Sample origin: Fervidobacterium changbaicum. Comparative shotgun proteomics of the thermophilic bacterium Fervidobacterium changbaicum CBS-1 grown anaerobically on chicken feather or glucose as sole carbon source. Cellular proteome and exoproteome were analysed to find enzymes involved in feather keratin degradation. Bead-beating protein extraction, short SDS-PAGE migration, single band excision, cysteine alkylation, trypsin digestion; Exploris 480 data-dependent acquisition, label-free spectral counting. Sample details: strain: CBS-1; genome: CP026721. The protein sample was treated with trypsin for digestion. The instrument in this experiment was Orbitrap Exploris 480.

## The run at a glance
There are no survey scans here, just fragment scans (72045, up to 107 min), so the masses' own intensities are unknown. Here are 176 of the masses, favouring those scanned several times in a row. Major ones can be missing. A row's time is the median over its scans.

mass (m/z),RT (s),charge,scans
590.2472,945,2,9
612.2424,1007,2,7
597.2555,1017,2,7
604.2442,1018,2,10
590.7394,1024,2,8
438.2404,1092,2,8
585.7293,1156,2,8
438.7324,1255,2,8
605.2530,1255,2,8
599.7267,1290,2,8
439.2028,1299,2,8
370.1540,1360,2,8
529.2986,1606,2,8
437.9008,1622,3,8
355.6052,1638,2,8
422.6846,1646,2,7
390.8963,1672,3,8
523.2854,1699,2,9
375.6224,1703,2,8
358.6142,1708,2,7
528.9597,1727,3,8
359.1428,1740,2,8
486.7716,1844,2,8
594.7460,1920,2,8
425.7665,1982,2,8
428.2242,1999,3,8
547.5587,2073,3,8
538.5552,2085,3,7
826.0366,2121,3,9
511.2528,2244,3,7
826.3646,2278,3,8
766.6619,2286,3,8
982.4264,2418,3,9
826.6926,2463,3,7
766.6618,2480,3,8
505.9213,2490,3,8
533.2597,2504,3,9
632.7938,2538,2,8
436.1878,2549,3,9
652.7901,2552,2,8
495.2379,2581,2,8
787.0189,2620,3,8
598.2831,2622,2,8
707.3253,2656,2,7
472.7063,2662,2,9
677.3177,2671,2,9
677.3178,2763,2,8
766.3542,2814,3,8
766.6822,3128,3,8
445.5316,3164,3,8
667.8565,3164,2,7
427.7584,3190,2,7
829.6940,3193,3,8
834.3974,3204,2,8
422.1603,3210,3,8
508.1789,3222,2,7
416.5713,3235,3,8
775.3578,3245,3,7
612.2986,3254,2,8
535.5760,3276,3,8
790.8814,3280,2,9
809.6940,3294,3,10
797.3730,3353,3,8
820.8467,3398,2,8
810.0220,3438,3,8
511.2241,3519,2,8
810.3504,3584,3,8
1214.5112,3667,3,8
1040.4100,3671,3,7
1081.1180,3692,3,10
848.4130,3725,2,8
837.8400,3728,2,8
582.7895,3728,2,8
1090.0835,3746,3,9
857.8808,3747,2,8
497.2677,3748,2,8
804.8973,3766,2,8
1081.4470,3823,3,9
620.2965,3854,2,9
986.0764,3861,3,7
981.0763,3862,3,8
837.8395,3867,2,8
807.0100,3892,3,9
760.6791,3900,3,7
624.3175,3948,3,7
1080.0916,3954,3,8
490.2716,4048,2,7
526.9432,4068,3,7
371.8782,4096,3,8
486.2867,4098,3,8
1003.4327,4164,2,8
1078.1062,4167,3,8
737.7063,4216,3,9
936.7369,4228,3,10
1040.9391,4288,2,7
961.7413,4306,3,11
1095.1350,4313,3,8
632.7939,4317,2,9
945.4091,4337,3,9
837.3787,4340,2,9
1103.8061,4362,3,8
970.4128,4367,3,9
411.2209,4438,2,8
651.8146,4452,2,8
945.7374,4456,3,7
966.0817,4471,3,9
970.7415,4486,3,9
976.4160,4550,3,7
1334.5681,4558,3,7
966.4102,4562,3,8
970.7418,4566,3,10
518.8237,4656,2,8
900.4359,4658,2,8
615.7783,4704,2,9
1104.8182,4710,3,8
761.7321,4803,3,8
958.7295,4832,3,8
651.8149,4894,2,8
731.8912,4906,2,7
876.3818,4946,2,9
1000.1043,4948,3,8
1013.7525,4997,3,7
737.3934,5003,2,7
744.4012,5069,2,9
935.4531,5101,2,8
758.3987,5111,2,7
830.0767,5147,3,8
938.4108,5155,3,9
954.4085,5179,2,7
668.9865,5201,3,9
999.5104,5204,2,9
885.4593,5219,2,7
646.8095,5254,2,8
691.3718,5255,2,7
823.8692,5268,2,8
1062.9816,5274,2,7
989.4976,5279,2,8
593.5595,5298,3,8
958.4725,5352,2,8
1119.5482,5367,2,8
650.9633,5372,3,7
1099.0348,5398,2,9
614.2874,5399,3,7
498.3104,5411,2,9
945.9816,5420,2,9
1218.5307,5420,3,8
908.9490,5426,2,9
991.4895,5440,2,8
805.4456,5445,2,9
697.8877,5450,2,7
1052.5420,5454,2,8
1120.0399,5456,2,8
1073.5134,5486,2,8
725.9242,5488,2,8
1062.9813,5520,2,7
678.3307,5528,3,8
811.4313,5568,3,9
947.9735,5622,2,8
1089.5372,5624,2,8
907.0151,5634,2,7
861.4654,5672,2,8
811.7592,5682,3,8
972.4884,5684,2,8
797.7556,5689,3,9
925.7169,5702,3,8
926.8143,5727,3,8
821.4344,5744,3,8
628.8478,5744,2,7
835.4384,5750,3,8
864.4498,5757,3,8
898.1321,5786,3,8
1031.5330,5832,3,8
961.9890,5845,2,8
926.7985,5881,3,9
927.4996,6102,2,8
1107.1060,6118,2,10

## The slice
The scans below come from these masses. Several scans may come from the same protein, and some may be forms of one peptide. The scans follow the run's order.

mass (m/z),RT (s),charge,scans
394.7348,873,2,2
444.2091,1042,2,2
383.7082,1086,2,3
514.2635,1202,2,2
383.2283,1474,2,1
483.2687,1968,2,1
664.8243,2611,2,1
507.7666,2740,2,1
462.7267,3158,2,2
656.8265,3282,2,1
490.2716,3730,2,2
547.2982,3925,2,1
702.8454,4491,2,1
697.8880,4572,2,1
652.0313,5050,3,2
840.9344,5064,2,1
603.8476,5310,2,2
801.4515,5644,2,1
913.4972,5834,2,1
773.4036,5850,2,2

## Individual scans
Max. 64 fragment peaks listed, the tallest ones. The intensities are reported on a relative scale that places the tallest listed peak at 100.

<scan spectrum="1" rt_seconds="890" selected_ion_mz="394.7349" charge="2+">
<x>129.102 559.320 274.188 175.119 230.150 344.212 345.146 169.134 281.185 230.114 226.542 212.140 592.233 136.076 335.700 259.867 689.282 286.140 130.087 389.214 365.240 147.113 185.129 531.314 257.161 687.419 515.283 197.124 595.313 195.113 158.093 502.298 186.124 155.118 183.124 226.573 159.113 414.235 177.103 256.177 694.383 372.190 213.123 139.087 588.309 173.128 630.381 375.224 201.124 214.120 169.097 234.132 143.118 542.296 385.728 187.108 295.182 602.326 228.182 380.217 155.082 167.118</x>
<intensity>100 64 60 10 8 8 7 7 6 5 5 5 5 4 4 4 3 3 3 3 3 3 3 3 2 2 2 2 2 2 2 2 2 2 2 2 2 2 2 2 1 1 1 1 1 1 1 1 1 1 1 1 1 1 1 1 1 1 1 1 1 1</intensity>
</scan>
Assigned peaks: 158.093 = y1-NH3, 175.119 = y1, 186.124 = internal KG, 212.140 = b2-H2O, 213.123 = b2-NH3, 230.150 = b2, 256.177 = y2-H2O, 257.161 = y2-NH3, 274.188 = y2, 286.140 = internal GID, 335.700 = y6-NH3++, 344.212 = y6++, 372.190 = y3-NH3, 385.728 = parent-H2O++, 389.214 = y3, 414.235 = internal KGID, 502.298 = y4, 515.283 = b5, 542.296 = y5-NH3, 559.320 = y5, 687.419 = y6
Possible sequences:
1. TKGIDVR | 0.99

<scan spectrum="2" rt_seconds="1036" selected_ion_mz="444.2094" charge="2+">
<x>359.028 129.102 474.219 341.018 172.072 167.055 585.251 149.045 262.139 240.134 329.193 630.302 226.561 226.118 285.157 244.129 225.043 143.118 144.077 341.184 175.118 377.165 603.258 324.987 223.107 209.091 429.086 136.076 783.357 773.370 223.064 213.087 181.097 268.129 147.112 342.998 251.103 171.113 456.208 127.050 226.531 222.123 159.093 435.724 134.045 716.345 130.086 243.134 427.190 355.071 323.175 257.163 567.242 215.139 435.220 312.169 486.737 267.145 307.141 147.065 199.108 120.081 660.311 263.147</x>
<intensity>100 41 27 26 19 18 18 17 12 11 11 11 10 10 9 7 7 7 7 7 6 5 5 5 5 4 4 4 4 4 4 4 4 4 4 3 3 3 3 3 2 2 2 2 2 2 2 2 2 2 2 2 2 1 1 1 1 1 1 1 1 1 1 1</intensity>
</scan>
Assigned peaks: 134.045 = y1, 144.077 = a2, 172.072 = b2, 244.129 = y2-H2O, 257.163 = a3, 262.139 = y2, 267.145 = b3-H2O, 268.129 = b3-NH3, 285.157 = b3, 341.184 = internal PDK, 377.165 = y3, 456.208 = y4-H2O, 474.219 = y4, 585.251 = y5-H2O, 603.258 = y5, 716.345 = y6, 773.370 = y7
Possible sequences:
1. NGLEPDKD | 0.99

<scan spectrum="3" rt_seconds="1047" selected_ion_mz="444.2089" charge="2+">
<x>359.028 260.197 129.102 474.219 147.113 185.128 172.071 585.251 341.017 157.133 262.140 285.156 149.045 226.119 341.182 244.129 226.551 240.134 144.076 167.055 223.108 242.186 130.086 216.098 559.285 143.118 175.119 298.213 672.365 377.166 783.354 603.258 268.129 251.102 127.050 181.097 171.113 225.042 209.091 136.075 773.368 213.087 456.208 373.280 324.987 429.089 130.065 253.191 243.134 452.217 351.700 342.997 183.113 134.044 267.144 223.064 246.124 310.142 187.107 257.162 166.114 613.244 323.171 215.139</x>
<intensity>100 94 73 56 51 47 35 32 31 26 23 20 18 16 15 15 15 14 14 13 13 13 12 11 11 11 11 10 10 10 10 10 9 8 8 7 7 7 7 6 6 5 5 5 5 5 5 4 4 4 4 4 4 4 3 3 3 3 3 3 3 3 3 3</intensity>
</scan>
Same precursor as scan 2 and at about the same time. Recurring here: that scan's b2, b3, y1, y2, y3, y4, y5 and y7.
Assigned peaks: 134.044 = y1, 144.076 = a2, 172.071 = b2, 244.129 = y2-H2O, 257.162 = a3, 262.140 = y2, 267.144 = b3-H2O, 268.129 = b3-NH3, 285.156 = b3, 341.182 = internal PDK, 377.166 = y3, 456.208 = y4-H2O, 474.219 = y4, 585.251 = y5-H2O, 603.258 = y5, 773.368 = y7
Possible sequences:
1. NGLEPDKD | 0.99

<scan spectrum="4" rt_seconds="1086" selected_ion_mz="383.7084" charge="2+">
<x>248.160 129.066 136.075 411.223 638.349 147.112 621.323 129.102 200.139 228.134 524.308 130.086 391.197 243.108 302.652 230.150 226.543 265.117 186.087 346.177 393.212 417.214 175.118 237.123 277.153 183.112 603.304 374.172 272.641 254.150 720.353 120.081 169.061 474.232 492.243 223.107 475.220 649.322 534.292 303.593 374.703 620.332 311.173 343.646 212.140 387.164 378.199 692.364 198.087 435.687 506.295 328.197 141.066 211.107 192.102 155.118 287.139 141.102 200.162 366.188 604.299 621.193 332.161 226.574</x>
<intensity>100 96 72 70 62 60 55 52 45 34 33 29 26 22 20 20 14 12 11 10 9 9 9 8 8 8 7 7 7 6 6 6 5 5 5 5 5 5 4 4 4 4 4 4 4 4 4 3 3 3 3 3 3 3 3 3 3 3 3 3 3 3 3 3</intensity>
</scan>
Assigned peaks: 129.066 = b2, 129.102 = y1-H2O, 130.086 = y1-NH3, 136.075 = imm(Y), 147.112 = y1, 186.087 = internal AN, 200.139 = internal NL-CO, 228.134 = internal NL, 230.150 = y2-H2O, 237.123 = internal YT-CO, 243.108 = b3, 248.160 = y2, 265.117 = internal YT, 277.153 = internal LY, 374.703 = parent-H2O++, 378.199 = internal LYT, 391.197 = internal NLY, 393.212 = y3-H2O, 411.223 = y3, 492.243 = internal NLYT, 506.295 = y4-H2O, 524.308 = y4, 621.323 = y5-NH3, 638.349 = y5, 692.364 = y6-NH3
Possible sequences:
1. GANLYTK | 0.99

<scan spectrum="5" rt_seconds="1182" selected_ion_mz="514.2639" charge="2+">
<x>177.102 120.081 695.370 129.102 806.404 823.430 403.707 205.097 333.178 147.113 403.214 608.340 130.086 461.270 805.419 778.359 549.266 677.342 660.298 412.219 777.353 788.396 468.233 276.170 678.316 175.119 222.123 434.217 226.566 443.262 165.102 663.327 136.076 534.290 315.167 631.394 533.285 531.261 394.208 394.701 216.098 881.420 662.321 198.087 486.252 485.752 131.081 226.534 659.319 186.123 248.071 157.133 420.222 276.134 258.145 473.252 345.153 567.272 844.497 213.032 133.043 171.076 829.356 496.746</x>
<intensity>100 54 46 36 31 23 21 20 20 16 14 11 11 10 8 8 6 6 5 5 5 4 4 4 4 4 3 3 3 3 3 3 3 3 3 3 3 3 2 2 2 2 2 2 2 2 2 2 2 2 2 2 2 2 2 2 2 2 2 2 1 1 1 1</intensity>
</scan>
Assigned peaks: 120.081 = imm(F), 129.102 = y1-H2O, 130.086 = y1-NH3, 147.113 = y1, 177.102 = a2, 186.123 = internal KG, 198.087 = internal QS-H2O, 205.097 = b2, 216.098 = internal QS, 258.145 = y2-H2O, 276.134 = internal FQ, 276.170 = internal FK, 315.167 = y3-H2O, 333.178 = y3, 403.214 = y7-H2O++, 403.707 = y7-NH3++, 412.219 = y7++, 420.222 = internal SFKG, 443.262 = y4-H2O, 461.270 = y4, 485.752 = y8++, 486.252 = y8++ iso1, 608.340 = y5, 677.342 = b6-H2O, 695.370 = y6, 805.419 = y7-H2O, 806.404 = y7-NH3, 823.430 = y7, 881.420 = b8
Possible sequences:
1. GFQSFKGEK | 0.99

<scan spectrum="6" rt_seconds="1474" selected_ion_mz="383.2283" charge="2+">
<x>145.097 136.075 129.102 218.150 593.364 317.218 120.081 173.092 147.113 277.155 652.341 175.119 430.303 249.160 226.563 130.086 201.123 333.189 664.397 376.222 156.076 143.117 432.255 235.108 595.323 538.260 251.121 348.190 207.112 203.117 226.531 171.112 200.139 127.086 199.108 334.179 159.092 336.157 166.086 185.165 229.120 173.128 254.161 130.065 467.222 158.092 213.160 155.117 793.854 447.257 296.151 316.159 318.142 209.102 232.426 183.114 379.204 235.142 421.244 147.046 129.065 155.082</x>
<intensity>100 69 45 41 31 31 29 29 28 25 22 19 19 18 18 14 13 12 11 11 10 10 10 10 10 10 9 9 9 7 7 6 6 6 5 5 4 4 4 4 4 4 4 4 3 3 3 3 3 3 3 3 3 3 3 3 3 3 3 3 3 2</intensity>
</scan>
Assigned peaks: 129.102 = y1-H2O, 130.086 = y1-NH3, 136.075 = imm(Y), 143.117 = internal VA-CO, 145.097 = a2, 147.113 = y1, 155.082 = b2-H2O, 171.112 = internal VA, 173.092 = b2, 185.165 = internal IV-CO, 200.139 = y2-H2O, 201.123 = y2-NH3, 207.112 = internal AY-CO, 213.160 = internal IV, 218.150 = y2, 235.108 = internal AY, 249.160 = internal YI-CO, 277.155 = internal YI, 317.218 = y3, 318.142 = b3-H2O, 336.157 = b3, 348.190 = internal AYI, 376.222 = internal YIV, 430.303 = y4, 447.257 = internal AYIV, 593.364 = y5, 664.397 = y6
Possible sequences:
1. TAYIVAK | 0.99

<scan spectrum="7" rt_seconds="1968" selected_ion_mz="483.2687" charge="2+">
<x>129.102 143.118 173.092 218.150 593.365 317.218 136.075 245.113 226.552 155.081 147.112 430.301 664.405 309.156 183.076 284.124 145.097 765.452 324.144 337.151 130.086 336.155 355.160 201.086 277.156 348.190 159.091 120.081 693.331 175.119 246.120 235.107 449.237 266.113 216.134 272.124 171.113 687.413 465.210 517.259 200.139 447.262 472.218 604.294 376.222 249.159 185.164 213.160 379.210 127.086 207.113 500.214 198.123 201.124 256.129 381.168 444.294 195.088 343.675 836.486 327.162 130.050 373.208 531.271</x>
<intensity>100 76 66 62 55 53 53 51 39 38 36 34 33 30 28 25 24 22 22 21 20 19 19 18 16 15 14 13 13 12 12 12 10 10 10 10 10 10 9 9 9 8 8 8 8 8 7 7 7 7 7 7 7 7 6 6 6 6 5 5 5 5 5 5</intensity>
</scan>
Against scan 6, this peptide measures about 200.08 Da heavier. Recurring here: scan 6's y1, y2, y3, y4, y5 and y6.
Assigned peaks: 129.102 = y1-H2O, 130.086 = y1-NH3, 136.075 = imm(Y), 143.118 = internal VA-CO, 147.112 = y1, 171.113 = internal VA, 173.092 = a2, 183.076 = b2-H2O, 185.164 = internal IV-CO, 200.139 = y2-H2O, 201.086 = b2, 201.124 = y2-NH3, 207.113 = internal AY-CO, 213.160 = internal IV, 218.150 = y2, 235.107 = internal AY, 249.159 = internal YI-CO, 277.156 = internal YI, 284.124 = b3-H2O, 317.218 = y3, 336.155 = internal TAY, 348.190 = internal AYI, 355.160 = b4-H2O, 376.222 = internal YIV, 430.301 = y4, 447.262 = internal AYIV, 449.237 = internal TAYI, 593.365 = y5, 664.405 = y6, 765.452 = y7, 836.486 = y8
Possible sequences:
1. EATAYIVAK | 0.99

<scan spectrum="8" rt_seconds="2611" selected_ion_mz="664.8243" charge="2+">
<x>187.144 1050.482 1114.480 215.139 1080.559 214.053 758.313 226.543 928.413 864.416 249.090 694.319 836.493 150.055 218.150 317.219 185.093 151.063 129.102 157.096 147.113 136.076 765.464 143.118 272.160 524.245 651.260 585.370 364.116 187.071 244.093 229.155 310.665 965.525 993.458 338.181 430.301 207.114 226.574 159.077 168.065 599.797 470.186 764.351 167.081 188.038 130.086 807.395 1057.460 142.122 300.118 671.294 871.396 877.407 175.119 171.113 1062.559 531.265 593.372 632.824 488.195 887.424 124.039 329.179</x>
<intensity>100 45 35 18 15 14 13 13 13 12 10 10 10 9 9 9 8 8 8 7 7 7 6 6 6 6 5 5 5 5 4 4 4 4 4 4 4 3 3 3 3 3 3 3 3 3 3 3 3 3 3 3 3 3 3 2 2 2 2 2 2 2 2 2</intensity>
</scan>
Relative to scan 7, this peptide measures about 363.11 Da heavier. Recurring here: scan 7's y1, y2, y3, y4, y5 and y8.
Assigned peaks: 129.102 = y1-H2O, 130.086 = y1-NH3, 136.076 = imm(Y), 147.113 = y1, 185.093 = b2-CH4SO, 218.150 = y2, 249.090 = b2, 300.118 = b3-CH4SO, 317.219 = y3, 364.116 = b3, 430.301 = y4, 593.372 = y5, 632.824 = parent-CH4SO++, 836.493 = y8, 965.525 = y9, 1062.559 = y10-H2O, 1080.559 = y10
Possible sequences:
1. TM[+15.9949]DEATAYIVAK | 0.99

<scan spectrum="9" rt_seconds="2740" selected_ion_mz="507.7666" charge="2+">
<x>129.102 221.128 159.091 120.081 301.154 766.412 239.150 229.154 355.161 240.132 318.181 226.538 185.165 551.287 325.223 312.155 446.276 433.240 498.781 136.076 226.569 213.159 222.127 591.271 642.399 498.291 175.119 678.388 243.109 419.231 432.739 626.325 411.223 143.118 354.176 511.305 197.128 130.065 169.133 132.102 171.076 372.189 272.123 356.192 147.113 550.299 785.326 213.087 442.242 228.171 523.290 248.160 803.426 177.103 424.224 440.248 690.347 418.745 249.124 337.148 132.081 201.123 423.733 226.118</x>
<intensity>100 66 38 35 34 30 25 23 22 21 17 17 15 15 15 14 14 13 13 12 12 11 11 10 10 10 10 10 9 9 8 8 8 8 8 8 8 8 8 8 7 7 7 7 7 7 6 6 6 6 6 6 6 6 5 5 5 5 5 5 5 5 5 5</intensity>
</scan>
Assigned peaks: 120.081 = imm(F), 129.102 = y1-H2O, 136.076 = imm(Y), 147.113 = y1, 221.128 = a2, 248.160 = y2, 249.124 = b2, 411.223 = y3, 766.412 = y7
Possible sequences:
1. TFGANLYTK | 0.50

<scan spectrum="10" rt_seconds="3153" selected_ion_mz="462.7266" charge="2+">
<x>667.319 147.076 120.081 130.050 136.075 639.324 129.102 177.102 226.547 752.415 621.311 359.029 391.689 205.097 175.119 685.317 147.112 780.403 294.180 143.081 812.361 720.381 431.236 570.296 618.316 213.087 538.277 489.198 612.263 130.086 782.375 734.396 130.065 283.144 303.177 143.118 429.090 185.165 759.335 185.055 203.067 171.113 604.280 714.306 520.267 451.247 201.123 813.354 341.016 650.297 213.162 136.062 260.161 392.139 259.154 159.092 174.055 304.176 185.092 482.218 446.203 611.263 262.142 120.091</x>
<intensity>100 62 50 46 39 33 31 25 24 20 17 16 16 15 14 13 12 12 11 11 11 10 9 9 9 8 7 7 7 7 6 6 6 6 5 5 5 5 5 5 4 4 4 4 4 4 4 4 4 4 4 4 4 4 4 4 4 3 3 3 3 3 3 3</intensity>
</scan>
Assigned peaks: 120.081 = imm(F), 129.102 = y1-H2O, 130.086 = y1-NH3, 143.081 = b2, 147.112 = y1, 294.180 = y2, 391.689 = y6++, 489.198 = internal PDFE, 570.296 = y4, 685.317 = y5, 782.375 = y6
Possible sequences:
1. AAPDFEFK | 0.70

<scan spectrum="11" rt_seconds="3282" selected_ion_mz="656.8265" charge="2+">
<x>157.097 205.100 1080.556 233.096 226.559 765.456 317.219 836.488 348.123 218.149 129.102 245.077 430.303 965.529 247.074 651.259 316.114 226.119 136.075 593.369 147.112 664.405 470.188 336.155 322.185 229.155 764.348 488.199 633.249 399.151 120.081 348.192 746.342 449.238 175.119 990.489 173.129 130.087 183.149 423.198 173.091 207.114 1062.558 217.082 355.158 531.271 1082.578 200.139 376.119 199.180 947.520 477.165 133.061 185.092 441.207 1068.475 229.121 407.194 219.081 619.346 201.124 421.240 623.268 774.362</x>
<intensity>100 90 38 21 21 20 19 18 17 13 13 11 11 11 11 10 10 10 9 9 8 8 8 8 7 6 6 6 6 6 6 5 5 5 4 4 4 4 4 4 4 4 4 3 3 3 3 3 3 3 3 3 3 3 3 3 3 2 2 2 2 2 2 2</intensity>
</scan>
Compared with scan 8, the neutral mass is about 16.00 Da lighter. Shared peaks include scan 8's y1, y2, y3, y4, y5, y8, y9 and y10. Moved by the same mass: that scan's b2 to 233.096, b3 to 348.123.
Assigned peaks: 129.102 = y1-H2O, 130.087 = y1-NH3, 136.075 = imm(Y), 147.112 = y1, 173.091 = internal AT, 200.139 = y2-H2O, 201.124 = y2-NH3, 205.100 = a2, 217.082 = internal DE-CO, 218.149 = y2, 219.081 = internal MD-CO, 233.096 = b2, 245.077 = internal DE, 247.074 = internal MD, 316.114 = internal DEA, 317.219 = y3, 336.155 = internal TAY, 348.123 = b3, 348.192 = internal AYI, 376.119 = internal MDE, 407.194 = internal ATAY, 430.303 = y4, 449.238 = internal TAYI, 477.165 = b4, 593.369 = y5, 664.405 = y6, 765.456 = y7, 836.488 = y8, 947.520 = y9-H2O, 965.529 = y9, 1062.558 = y10-H2O, 1080.556 = y10
Possible sequences:
1. TMDEATAYIVAK | 0.99

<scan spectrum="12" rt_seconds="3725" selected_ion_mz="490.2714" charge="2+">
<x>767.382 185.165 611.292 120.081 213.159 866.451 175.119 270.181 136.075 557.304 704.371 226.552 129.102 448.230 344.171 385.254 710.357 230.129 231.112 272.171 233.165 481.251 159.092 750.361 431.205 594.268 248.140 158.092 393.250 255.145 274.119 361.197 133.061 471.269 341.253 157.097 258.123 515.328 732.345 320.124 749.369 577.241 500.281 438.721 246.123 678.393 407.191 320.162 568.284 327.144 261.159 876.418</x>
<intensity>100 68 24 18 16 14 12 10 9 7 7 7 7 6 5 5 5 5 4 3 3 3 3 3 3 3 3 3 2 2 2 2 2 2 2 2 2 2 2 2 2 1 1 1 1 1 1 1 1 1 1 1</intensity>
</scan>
Assigned peaks: 129.102 = internal VG-CO, 136.075 = imm(Y), 157.097 = internal VG, 158.092 = y1-NH3, 159.092 = imm(W), 175.119 = y1, 185.165 = a2, 213.159 = b2, 246.123 = internal SW-CO, 270.181 = b3, 274.119 = internal SW, 320.162 = internal GVY, 344.171 = y2-NH3, 361.197 = y2, 407.191 = internal GVYS, 431.205 = y3-NH3, 448.230 = y3, 594.268 = y4-NH3, 611.292 = y4, 710.357 = y5, 749.369 = y6-H2O, 750.361 = y6-NH3, 767.382 = y6, 866.451 = y7
Possible sequences:
1. LVGVYSWR | 0.99
Looks chimeric with: QFFGDIPR (2+, m/z 490.25): 272.171 = y2, 385.254 = y3, 500.281 = y4, 557.304 = y5, 704.371 = y6

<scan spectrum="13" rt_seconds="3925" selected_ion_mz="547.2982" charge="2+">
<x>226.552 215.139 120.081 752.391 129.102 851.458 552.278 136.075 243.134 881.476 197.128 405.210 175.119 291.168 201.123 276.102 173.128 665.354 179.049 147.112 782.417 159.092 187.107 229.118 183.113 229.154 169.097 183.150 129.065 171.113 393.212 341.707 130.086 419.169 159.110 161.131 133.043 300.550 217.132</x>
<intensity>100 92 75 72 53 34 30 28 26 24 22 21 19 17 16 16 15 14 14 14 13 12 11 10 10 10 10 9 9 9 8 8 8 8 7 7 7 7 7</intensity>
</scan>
Assigned peaks: 120.081 = imm(F), 129.102 = y1-H2O, 130.086 = y1-NH3, 147.112 = y1, 173.128 = internal SL-CO, 183.113 = internal SL-H2O, 187.107 = y2-NH3, 201.123 = internal SL, 215.139 = a2, 243.134 = b2, 291.168 = y3, 405.210 = y4, 552.278 = y5, 665.354 = y6, 752.391 = y7, 851.458 = y8
Possible sequences:
1. EIVSLFNSGK | 0.99

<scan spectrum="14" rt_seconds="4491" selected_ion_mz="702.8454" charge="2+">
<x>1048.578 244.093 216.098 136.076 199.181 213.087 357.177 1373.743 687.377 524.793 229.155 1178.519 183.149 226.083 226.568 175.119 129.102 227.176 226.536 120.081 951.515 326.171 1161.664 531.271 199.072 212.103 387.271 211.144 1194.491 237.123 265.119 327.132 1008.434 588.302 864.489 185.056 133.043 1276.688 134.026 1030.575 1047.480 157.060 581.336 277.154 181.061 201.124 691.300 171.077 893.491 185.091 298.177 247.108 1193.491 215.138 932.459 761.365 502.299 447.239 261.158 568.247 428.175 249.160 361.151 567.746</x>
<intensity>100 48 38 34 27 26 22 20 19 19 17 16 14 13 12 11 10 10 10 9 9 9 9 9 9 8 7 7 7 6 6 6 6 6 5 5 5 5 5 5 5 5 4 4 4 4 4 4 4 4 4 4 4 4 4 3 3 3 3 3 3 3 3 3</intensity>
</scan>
Assigned peaks: 129.102 = y1-H2O, 199.181 = a2, 227.176 = b2, 261.158 = y2, 447.239 = y3, 691.300 = y5, 932.459 = y7, 1047.480 = y8, 1178.519 = y9
Possible sequences:
1. IIMDLQDEWNK | 0.90

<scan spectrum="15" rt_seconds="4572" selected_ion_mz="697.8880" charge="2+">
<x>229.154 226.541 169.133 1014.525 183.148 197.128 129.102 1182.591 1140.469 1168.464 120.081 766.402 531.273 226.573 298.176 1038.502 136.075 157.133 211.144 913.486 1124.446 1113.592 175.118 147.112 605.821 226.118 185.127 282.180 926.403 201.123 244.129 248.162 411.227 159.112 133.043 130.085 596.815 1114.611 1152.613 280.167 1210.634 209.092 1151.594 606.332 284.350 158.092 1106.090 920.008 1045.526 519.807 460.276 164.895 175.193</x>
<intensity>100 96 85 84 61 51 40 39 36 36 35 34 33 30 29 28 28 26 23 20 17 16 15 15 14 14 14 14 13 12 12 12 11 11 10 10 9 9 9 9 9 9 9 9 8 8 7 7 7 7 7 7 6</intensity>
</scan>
Relative to scan 4, the neutral mass is about 628.36 Da heavier. The peaks in common include that scan's y1, y2 and y3.
Assigned peaks: 120.081 = imm(F), 129.102 = y1-H2O, 130.085 = y1-NH3, 136.075 = imm(Y), 147.112 = y1, 157.133 = a2, 185.127 = b2, 248.162 = y2, 280.167 = internal PVT-H2O, 282.180 = b3, 298.176 = internal PVT, 411.227 = y3, 596.815 = y11-H2O++, 605.821 = y11++, 766.402 = y7, 913.486 = y8, 1014.525 = y9, 1113.592 = y10, 1210.634 = y11
Possible sequences:
1. ALPVTFGANLYTK | 0.99

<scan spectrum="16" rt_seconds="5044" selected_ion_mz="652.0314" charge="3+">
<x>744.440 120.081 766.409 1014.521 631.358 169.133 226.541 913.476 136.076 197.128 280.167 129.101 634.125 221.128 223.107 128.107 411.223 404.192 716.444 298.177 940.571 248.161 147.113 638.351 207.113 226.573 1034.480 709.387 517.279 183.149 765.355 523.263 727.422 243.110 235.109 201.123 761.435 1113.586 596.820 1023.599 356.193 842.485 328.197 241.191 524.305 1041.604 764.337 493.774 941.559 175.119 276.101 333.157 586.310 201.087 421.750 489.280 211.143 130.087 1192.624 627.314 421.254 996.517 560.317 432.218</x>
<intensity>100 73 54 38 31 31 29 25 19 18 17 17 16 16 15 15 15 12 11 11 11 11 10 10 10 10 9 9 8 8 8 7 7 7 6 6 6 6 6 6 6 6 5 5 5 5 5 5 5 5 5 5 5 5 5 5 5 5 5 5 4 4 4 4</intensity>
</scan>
Relative to scan 15, the neutral mass is about 559.31 Da heavier. Recurring here: scan 15's y1, y2, y3, y7, y8, y9 and y10. Shifted by that mass: that scan's b2 to 744.440 (b7 here).
Assigned peaks: 120.081 = imm(F), 129.101 = y1-H2O, 130.087 = y1-NH3, 136.076 = imm(Y), 147.113 = y1, 169.133 = internal PV-CO, 197.128 = internal PV, 201.123 = internal VT, 211.143 = b2-NH3, 243.110 = internal GAN, 248.161 = y2, 280.167 = internal PVT-H2O, 298.177 = internal PVT, 333.157 = internal NFA, 356.193 = internal GANL, 404.192 = internal NFAA, 411.223 = y3, 421.254 = b8++, 489.280 = b4, 524.305 = y4, 560.317 = b5, 596.820 = y11-H2O++, 631.358 = b6, 638.351 = y5, 709.387 = y6, 716.444 = a7, 727.422 = b7-NH3, 744.440 = b7, 766.409 = y7, 913.476 = y8, 940.571 = b9, 996.517 = y9-H2O, 1014.521 = y9, 1023.599 = b10-H2O, 1041.604 = b10, 1113.586 = y10, 1192.624 = y11-H2O
Possible sequences:
1. KVNFAALPVTFGANLYTK | 0.99

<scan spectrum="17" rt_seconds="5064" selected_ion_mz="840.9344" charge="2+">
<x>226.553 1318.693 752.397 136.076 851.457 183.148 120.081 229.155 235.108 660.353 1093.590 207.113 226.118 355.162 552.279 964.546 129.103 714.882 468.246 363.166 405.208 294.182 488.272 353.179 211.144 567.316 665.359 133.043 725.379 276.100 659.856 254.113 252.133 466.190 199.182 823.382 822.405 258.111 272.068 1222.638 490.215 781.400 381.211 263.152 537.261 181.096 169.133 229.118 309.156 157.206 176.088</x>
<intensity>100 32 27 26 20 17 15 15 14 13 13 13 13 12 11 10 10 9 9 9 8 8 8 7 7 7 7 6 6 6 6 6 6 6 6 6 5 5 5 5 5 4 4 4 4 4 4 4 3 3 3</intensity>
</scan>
Relative to scan 13, the neutral mass is about 587.27 Da heavier. Recurring here: that scan's y4, y5, y6, y7 and y8.
Assigned peaks: 120.081 = imm(F), 129.103 = y1-H2O, 136.076 = imm(Y), 207.113 = a2, 235.108 = b2, 355.162 = internal PQE, 363.166 = b3, 405.208 = y4, 468.246 = internal PQEI, 552.279 = y5, 567.316 = internal PQEIV, 659.856 = y12++, 665.359 = y6, 714.882 = y13-H2O++, 752.397 = y7, 851.457 = y8, 964.546 = y9, 1093.590 = y10, 1318.693 = y12
Possible sequences:
1. YAQPQEIVSLFNSGK | 0.99

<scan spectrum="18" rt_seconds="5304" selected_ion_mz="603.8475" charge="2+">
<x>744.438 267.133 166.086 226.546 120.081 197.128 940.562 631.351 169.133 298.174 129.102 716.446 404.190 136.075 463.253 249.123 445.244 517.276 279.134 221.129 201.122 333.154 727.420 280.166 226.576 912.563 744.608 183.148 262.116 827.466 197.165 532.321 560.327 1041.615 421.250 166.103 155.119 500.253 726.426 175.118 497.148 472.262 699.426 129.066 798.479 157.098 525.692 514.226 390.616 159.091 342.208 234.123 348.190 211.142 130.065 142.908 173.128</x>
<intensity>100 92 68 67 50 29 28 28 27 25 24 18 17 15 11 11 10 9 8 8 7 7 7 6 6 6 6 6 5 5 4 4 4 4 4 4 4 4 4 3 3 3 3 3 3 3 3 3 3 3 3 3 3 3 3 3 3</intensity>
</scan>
Relative to scan 16, the neutral mass is about 747.39 Da lighter. Shared peaks include scan 16's b5, b6, b7, b8++, b9 and b10. Shifted by that mass: scan 16's y8 to 166.086 (y1 here), y9 to 267.133 (y2 here).
Assigned peaks: 120.081 = imm(F), 166.086 = y1, 169.133 = internal PV-CO, 173.128 = internal VT-CO, 197.128 = internal PV, 201.122 = internal VT, 211.142 = b2-NH3, 234.123 = internal NF-CO, 249.123 = y2-H2O, 262.116 = internal NF, 267.133 = y2, 280.166 = internal PVT-H2O, 298.174 = internal PVT, 333.154 = internal NFA, 342.208 = b3, 348.190 = y3-H2O, 404.190 = internal NFAA, 421.250 = b8++, 445.244 = y4-H2O, 463.253 = y4, 472.262 = b4-NH3, 532.321 = a5, 560.327 = b5, 631.351 = b6, 716.446 = a7, 726.426 = b7-H2O, 727.420 = b7-NH3, 744.438 = b7, 912.563 = a9, 940.562 = b9, 1041.615 = b10
Possible sequences:
1. KVNFAALPVTF | 0.99

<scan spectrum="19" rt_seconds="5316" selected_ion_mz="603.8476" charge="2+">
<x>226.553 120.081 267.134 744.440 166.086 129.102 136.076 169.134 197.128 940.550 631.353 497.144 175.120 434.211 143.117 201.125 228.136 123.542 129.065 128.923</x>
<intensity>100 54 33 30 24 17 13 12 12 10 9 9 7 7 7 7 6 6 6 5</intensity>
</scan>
The same precursor as scan 18 and at about the same time. The peaks in common include that scan's b6, b7, y1 and y2.
Assigned peaks: 120.081 = imm(F), 166.086 = y1, 169.134 = internal PV-CO, 197.128 = internal PV, 201.125 = internal VT, 267.134 = y2, 631.353 = b6, 744.440 = b7
Possible sequences:
1. KVNFAALPVTF | 0.90

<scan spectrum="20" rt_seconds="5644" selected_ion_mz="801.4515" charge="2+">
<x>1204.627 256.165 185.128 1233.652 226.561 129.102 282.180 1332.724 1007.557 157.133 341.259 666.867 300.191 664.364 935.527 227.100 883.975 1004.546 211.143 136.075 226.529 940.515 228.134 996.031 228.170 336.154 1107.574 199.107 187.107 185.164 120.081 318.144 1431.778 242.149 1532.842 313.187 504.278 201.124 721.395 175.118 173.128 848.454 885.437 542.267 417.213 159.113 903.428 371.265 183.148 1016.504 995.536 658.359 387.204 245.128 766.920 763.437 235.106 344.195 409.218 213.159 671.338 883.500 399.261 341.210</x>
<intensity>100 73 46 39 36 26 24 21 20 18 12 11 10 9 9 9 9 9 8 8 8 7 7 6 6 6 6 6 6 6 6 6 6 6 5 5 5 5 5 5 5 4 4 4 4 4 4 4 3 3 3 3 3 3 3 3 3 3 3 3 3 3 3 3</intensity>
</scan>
Assigned peaks: 120.081 = imm(F), 129.102 = y1-H2O, 157.133 = a2, 185.128 = b2, 201.124 = y2-NH3, 228.170 = a3, 256.165 = b3, 282.180 = internal AIP, 344.195 = internal PFV, 417.213 = internal MTLA, 504.278 = y9++, 664.364 = y6, 671.338 = internal PEPFVT, 763.437 = y7, 1007.557 = y9, 1233.652 = y11
Possible sequences:
1. IAAIPEPFVTMTLAK | 0.90

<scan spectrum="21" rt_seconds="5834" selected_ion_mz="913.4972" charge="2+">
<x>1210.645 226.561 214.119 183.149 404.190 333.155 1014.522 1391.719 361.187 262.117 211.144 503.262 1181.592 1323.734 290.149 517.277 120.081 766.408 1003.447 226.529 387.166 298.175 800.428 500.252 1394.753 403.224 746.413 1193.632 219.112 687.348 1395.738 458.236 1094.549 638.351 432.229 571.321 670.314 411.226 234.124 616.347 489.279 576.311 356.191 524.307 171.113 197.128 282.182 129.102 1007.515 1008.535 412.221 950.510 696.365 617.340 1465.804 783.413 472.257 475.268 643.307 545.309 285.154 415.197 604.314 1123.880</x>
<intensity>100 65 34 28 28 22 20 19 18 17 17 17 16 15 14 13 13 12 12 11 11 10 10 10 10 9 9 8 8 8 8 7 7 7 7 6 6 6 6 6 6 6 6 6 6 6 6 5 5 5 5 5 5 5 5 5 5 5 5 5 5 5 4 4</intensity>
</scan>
Relative to scan 16, this peptide measures about 128.09 Da lighter. The peaks in common include scan 16's y3, y4, y5, y7 and y9. Moved by the same mass: scan 16's b4 to 361.187 (b3 here), b5 to 432.229 (b4 here), b6 to 503.262 (b5 here), b7 to 616.347 (b6 here).
Assigned peaks: 120.081 = imm(F), 129.102 = y1-H2O, 214.119 = b2, 282.182 = internal ALP, 290.149 = internal FAA, 298.175 = internal PVT, 333.155 = internal NFA, 356.191 = internal GANL, 361.187 = b3, 404.190 = internal NFAA, 411.226 = y3, 415.197 = b4-NH3, 432.229 = b4, 475.268 = a5, 503.262 = b5, 524.307 = y4, 616.347 = b6, 638.351 = y5, 696.365 = b7-NH3, 766.408 = y7, 1014.522 = y9, 1193.632 = y11-NH3, 1210.645 = y11, 1323.734 = y12, 1465.804 = y14
Possible sequences:
1. VNFAALPVTFGANLYTK | 0.99

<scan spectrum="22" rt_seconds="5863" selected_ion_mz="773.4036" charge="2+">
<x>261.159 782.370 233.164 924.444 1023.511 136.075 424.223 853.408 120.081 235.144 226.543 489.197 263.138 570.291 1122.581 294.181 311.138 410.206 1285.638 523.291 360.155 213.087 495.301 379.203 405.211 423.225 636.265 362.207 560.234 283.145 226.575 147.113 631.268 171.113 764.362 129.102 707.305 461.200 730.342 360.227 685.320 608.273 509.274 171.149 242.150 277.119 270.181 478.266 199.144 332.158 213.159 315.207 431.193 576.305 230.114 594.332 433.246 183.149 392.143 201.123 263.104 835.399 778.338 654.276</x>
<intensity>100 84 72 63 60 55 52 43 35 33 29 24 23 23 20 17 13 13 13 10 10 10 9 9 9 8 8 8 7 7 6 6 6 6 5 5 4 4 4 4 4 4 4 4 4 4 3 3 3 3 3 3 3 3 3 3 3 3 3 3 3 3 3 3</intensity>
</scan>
Assigned peaks: 120.081 = imm(F), 129.102 = y1-H2O, 136.075 = imm(Y), 147.113 = y1, 171.113 = internal VA, 171.149 = internal VV-CO, 199.144 = internal VV, 213.087 = internal PD, 233.164 = a2, 235.144 = internal YV-CO, 242.150 = internal VAA, 261.159 = b2, 263.104 = internal DF, 263.138 = internal YV, 270.181 = internal VVA, 277.119 = internal FE, 283.145 = internal FY-CO, 294.181 = y2, 311.138 = internal FY, 360.155 = internal PDF, 362.207 = internal YVV, 392.143 = internal DFE, 405.211 = y3-H2O, 410.206 = internal FYV, 423.225 = y3, 424.223 = b3, 431.193 = internal APDF, 433.246 = internal YVVA, 489.197 = internal PDFE, 509.274 = internal FYVV, 523.291 = b4, 570.291 = y4, 636.265 = internal PDFEF, 685.320 = y5, 764.362 = y6-H2O, 782.370 = y6, 835.399 = y7-H2O, 853.408 = y7, 924.444 = y8, 1023.511 = y9, 1122.581 = y10, 1285.638 = y11
Possible sequences:
1. LFYVVAAPDFEFK | 0.99

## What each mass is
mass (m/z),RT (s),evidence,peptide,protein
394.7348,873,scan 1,TKGIDVR,ABC transporter substrate-binding protein (A0AAE5XD45)
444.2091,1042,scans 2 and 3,NGLEPDKD,ABC transporter substrate-binding protein (A0AAE5XD45)
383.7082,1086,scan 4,GANLYTK,ABC transporter substrate-binding protein (A0AAE5XD45)
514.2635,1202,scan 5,GFQSFKGEK,ABC transporter substrate-binding protein (A0AAE5XD45)
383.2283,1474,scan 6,TAYIVAK,ABC transporter substrate-binding protein (A0AAE5XD45)
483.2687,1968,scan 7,EATAYIVAK,ABC transporter substrate-binding protein (A0AAE5XD45)
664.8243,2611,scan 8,TM[+15.9949]DEATAYIVAK,ABC transporter substrate-binding protein (A0AAE5XD45)
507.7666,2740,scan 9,TFGANLYTK (only a guess),"ABC transporter substrate-binding protein (A0AAE5XD45), if the peptide is right"
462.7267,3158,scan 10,AAPDFEFK (uncertain),"ABC transporter substrate-binding protein (A0AAE5XD45), if the peptide is right"
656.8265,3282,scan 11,TMDEATAYIVAK,ABC transporter substrate-binding protein (A0AAE5XD45)
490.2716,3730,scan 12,LVGVYSWR,ABC transporter substrate-binding protein (A0AAE5XD45)
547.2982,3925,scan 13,EIVSLFNSGK,ABC transporter substrate-binding protein (A0AAE5XD45)
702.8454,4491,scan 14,IIMDLQDEWNK,ABC transporter substrate-binding protein (A0AAE5XD45)
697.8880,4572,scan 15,ALPVTFGANLYTK,ABC transporter substrate-binding protein (A0AAE5XD45)
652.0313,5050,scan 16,KVNFAALPVTFGANLYTK,ABC transporter substrate-binding protein (A0AAE5XD45)
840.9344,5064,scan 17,YAQPQEIVSLFNSGK,ABC transporter substrate-binding protein (A0AAE5XD45)
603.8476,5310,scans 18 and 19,KVNFAALPVTF,ABC transporter substrate-binding protein (A0AAE5XD45)
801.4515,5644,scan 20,IAAIPEPFVTMTLAK,ABC transporter substrate-binding protein (A0AAE5XD45)
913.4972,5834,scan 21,VNFAALPVTFGANLYTK,ABC transporter substrate-binding protein (A0AAE5XD45)
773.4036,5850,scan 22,LFYVVAAPDFEFK,ABC transporter substrate-binding protein (A0AAE5XD45)

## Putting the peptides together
- Scans 1, 2, 3, 4, 5, 6, 7, 8, 11, 12, 13, 14, 15, 16, 17, 18, 19, 20, 21 and 22: 17 peptides of ABC transporter substrate-binding protein (CBS1_09560, A0AAE5XD45). These scans cover residues 59-123, 145-152, 157-171, 174-188 and 191-201 of its 312 residues. Scans 9 and 10 may belong here too.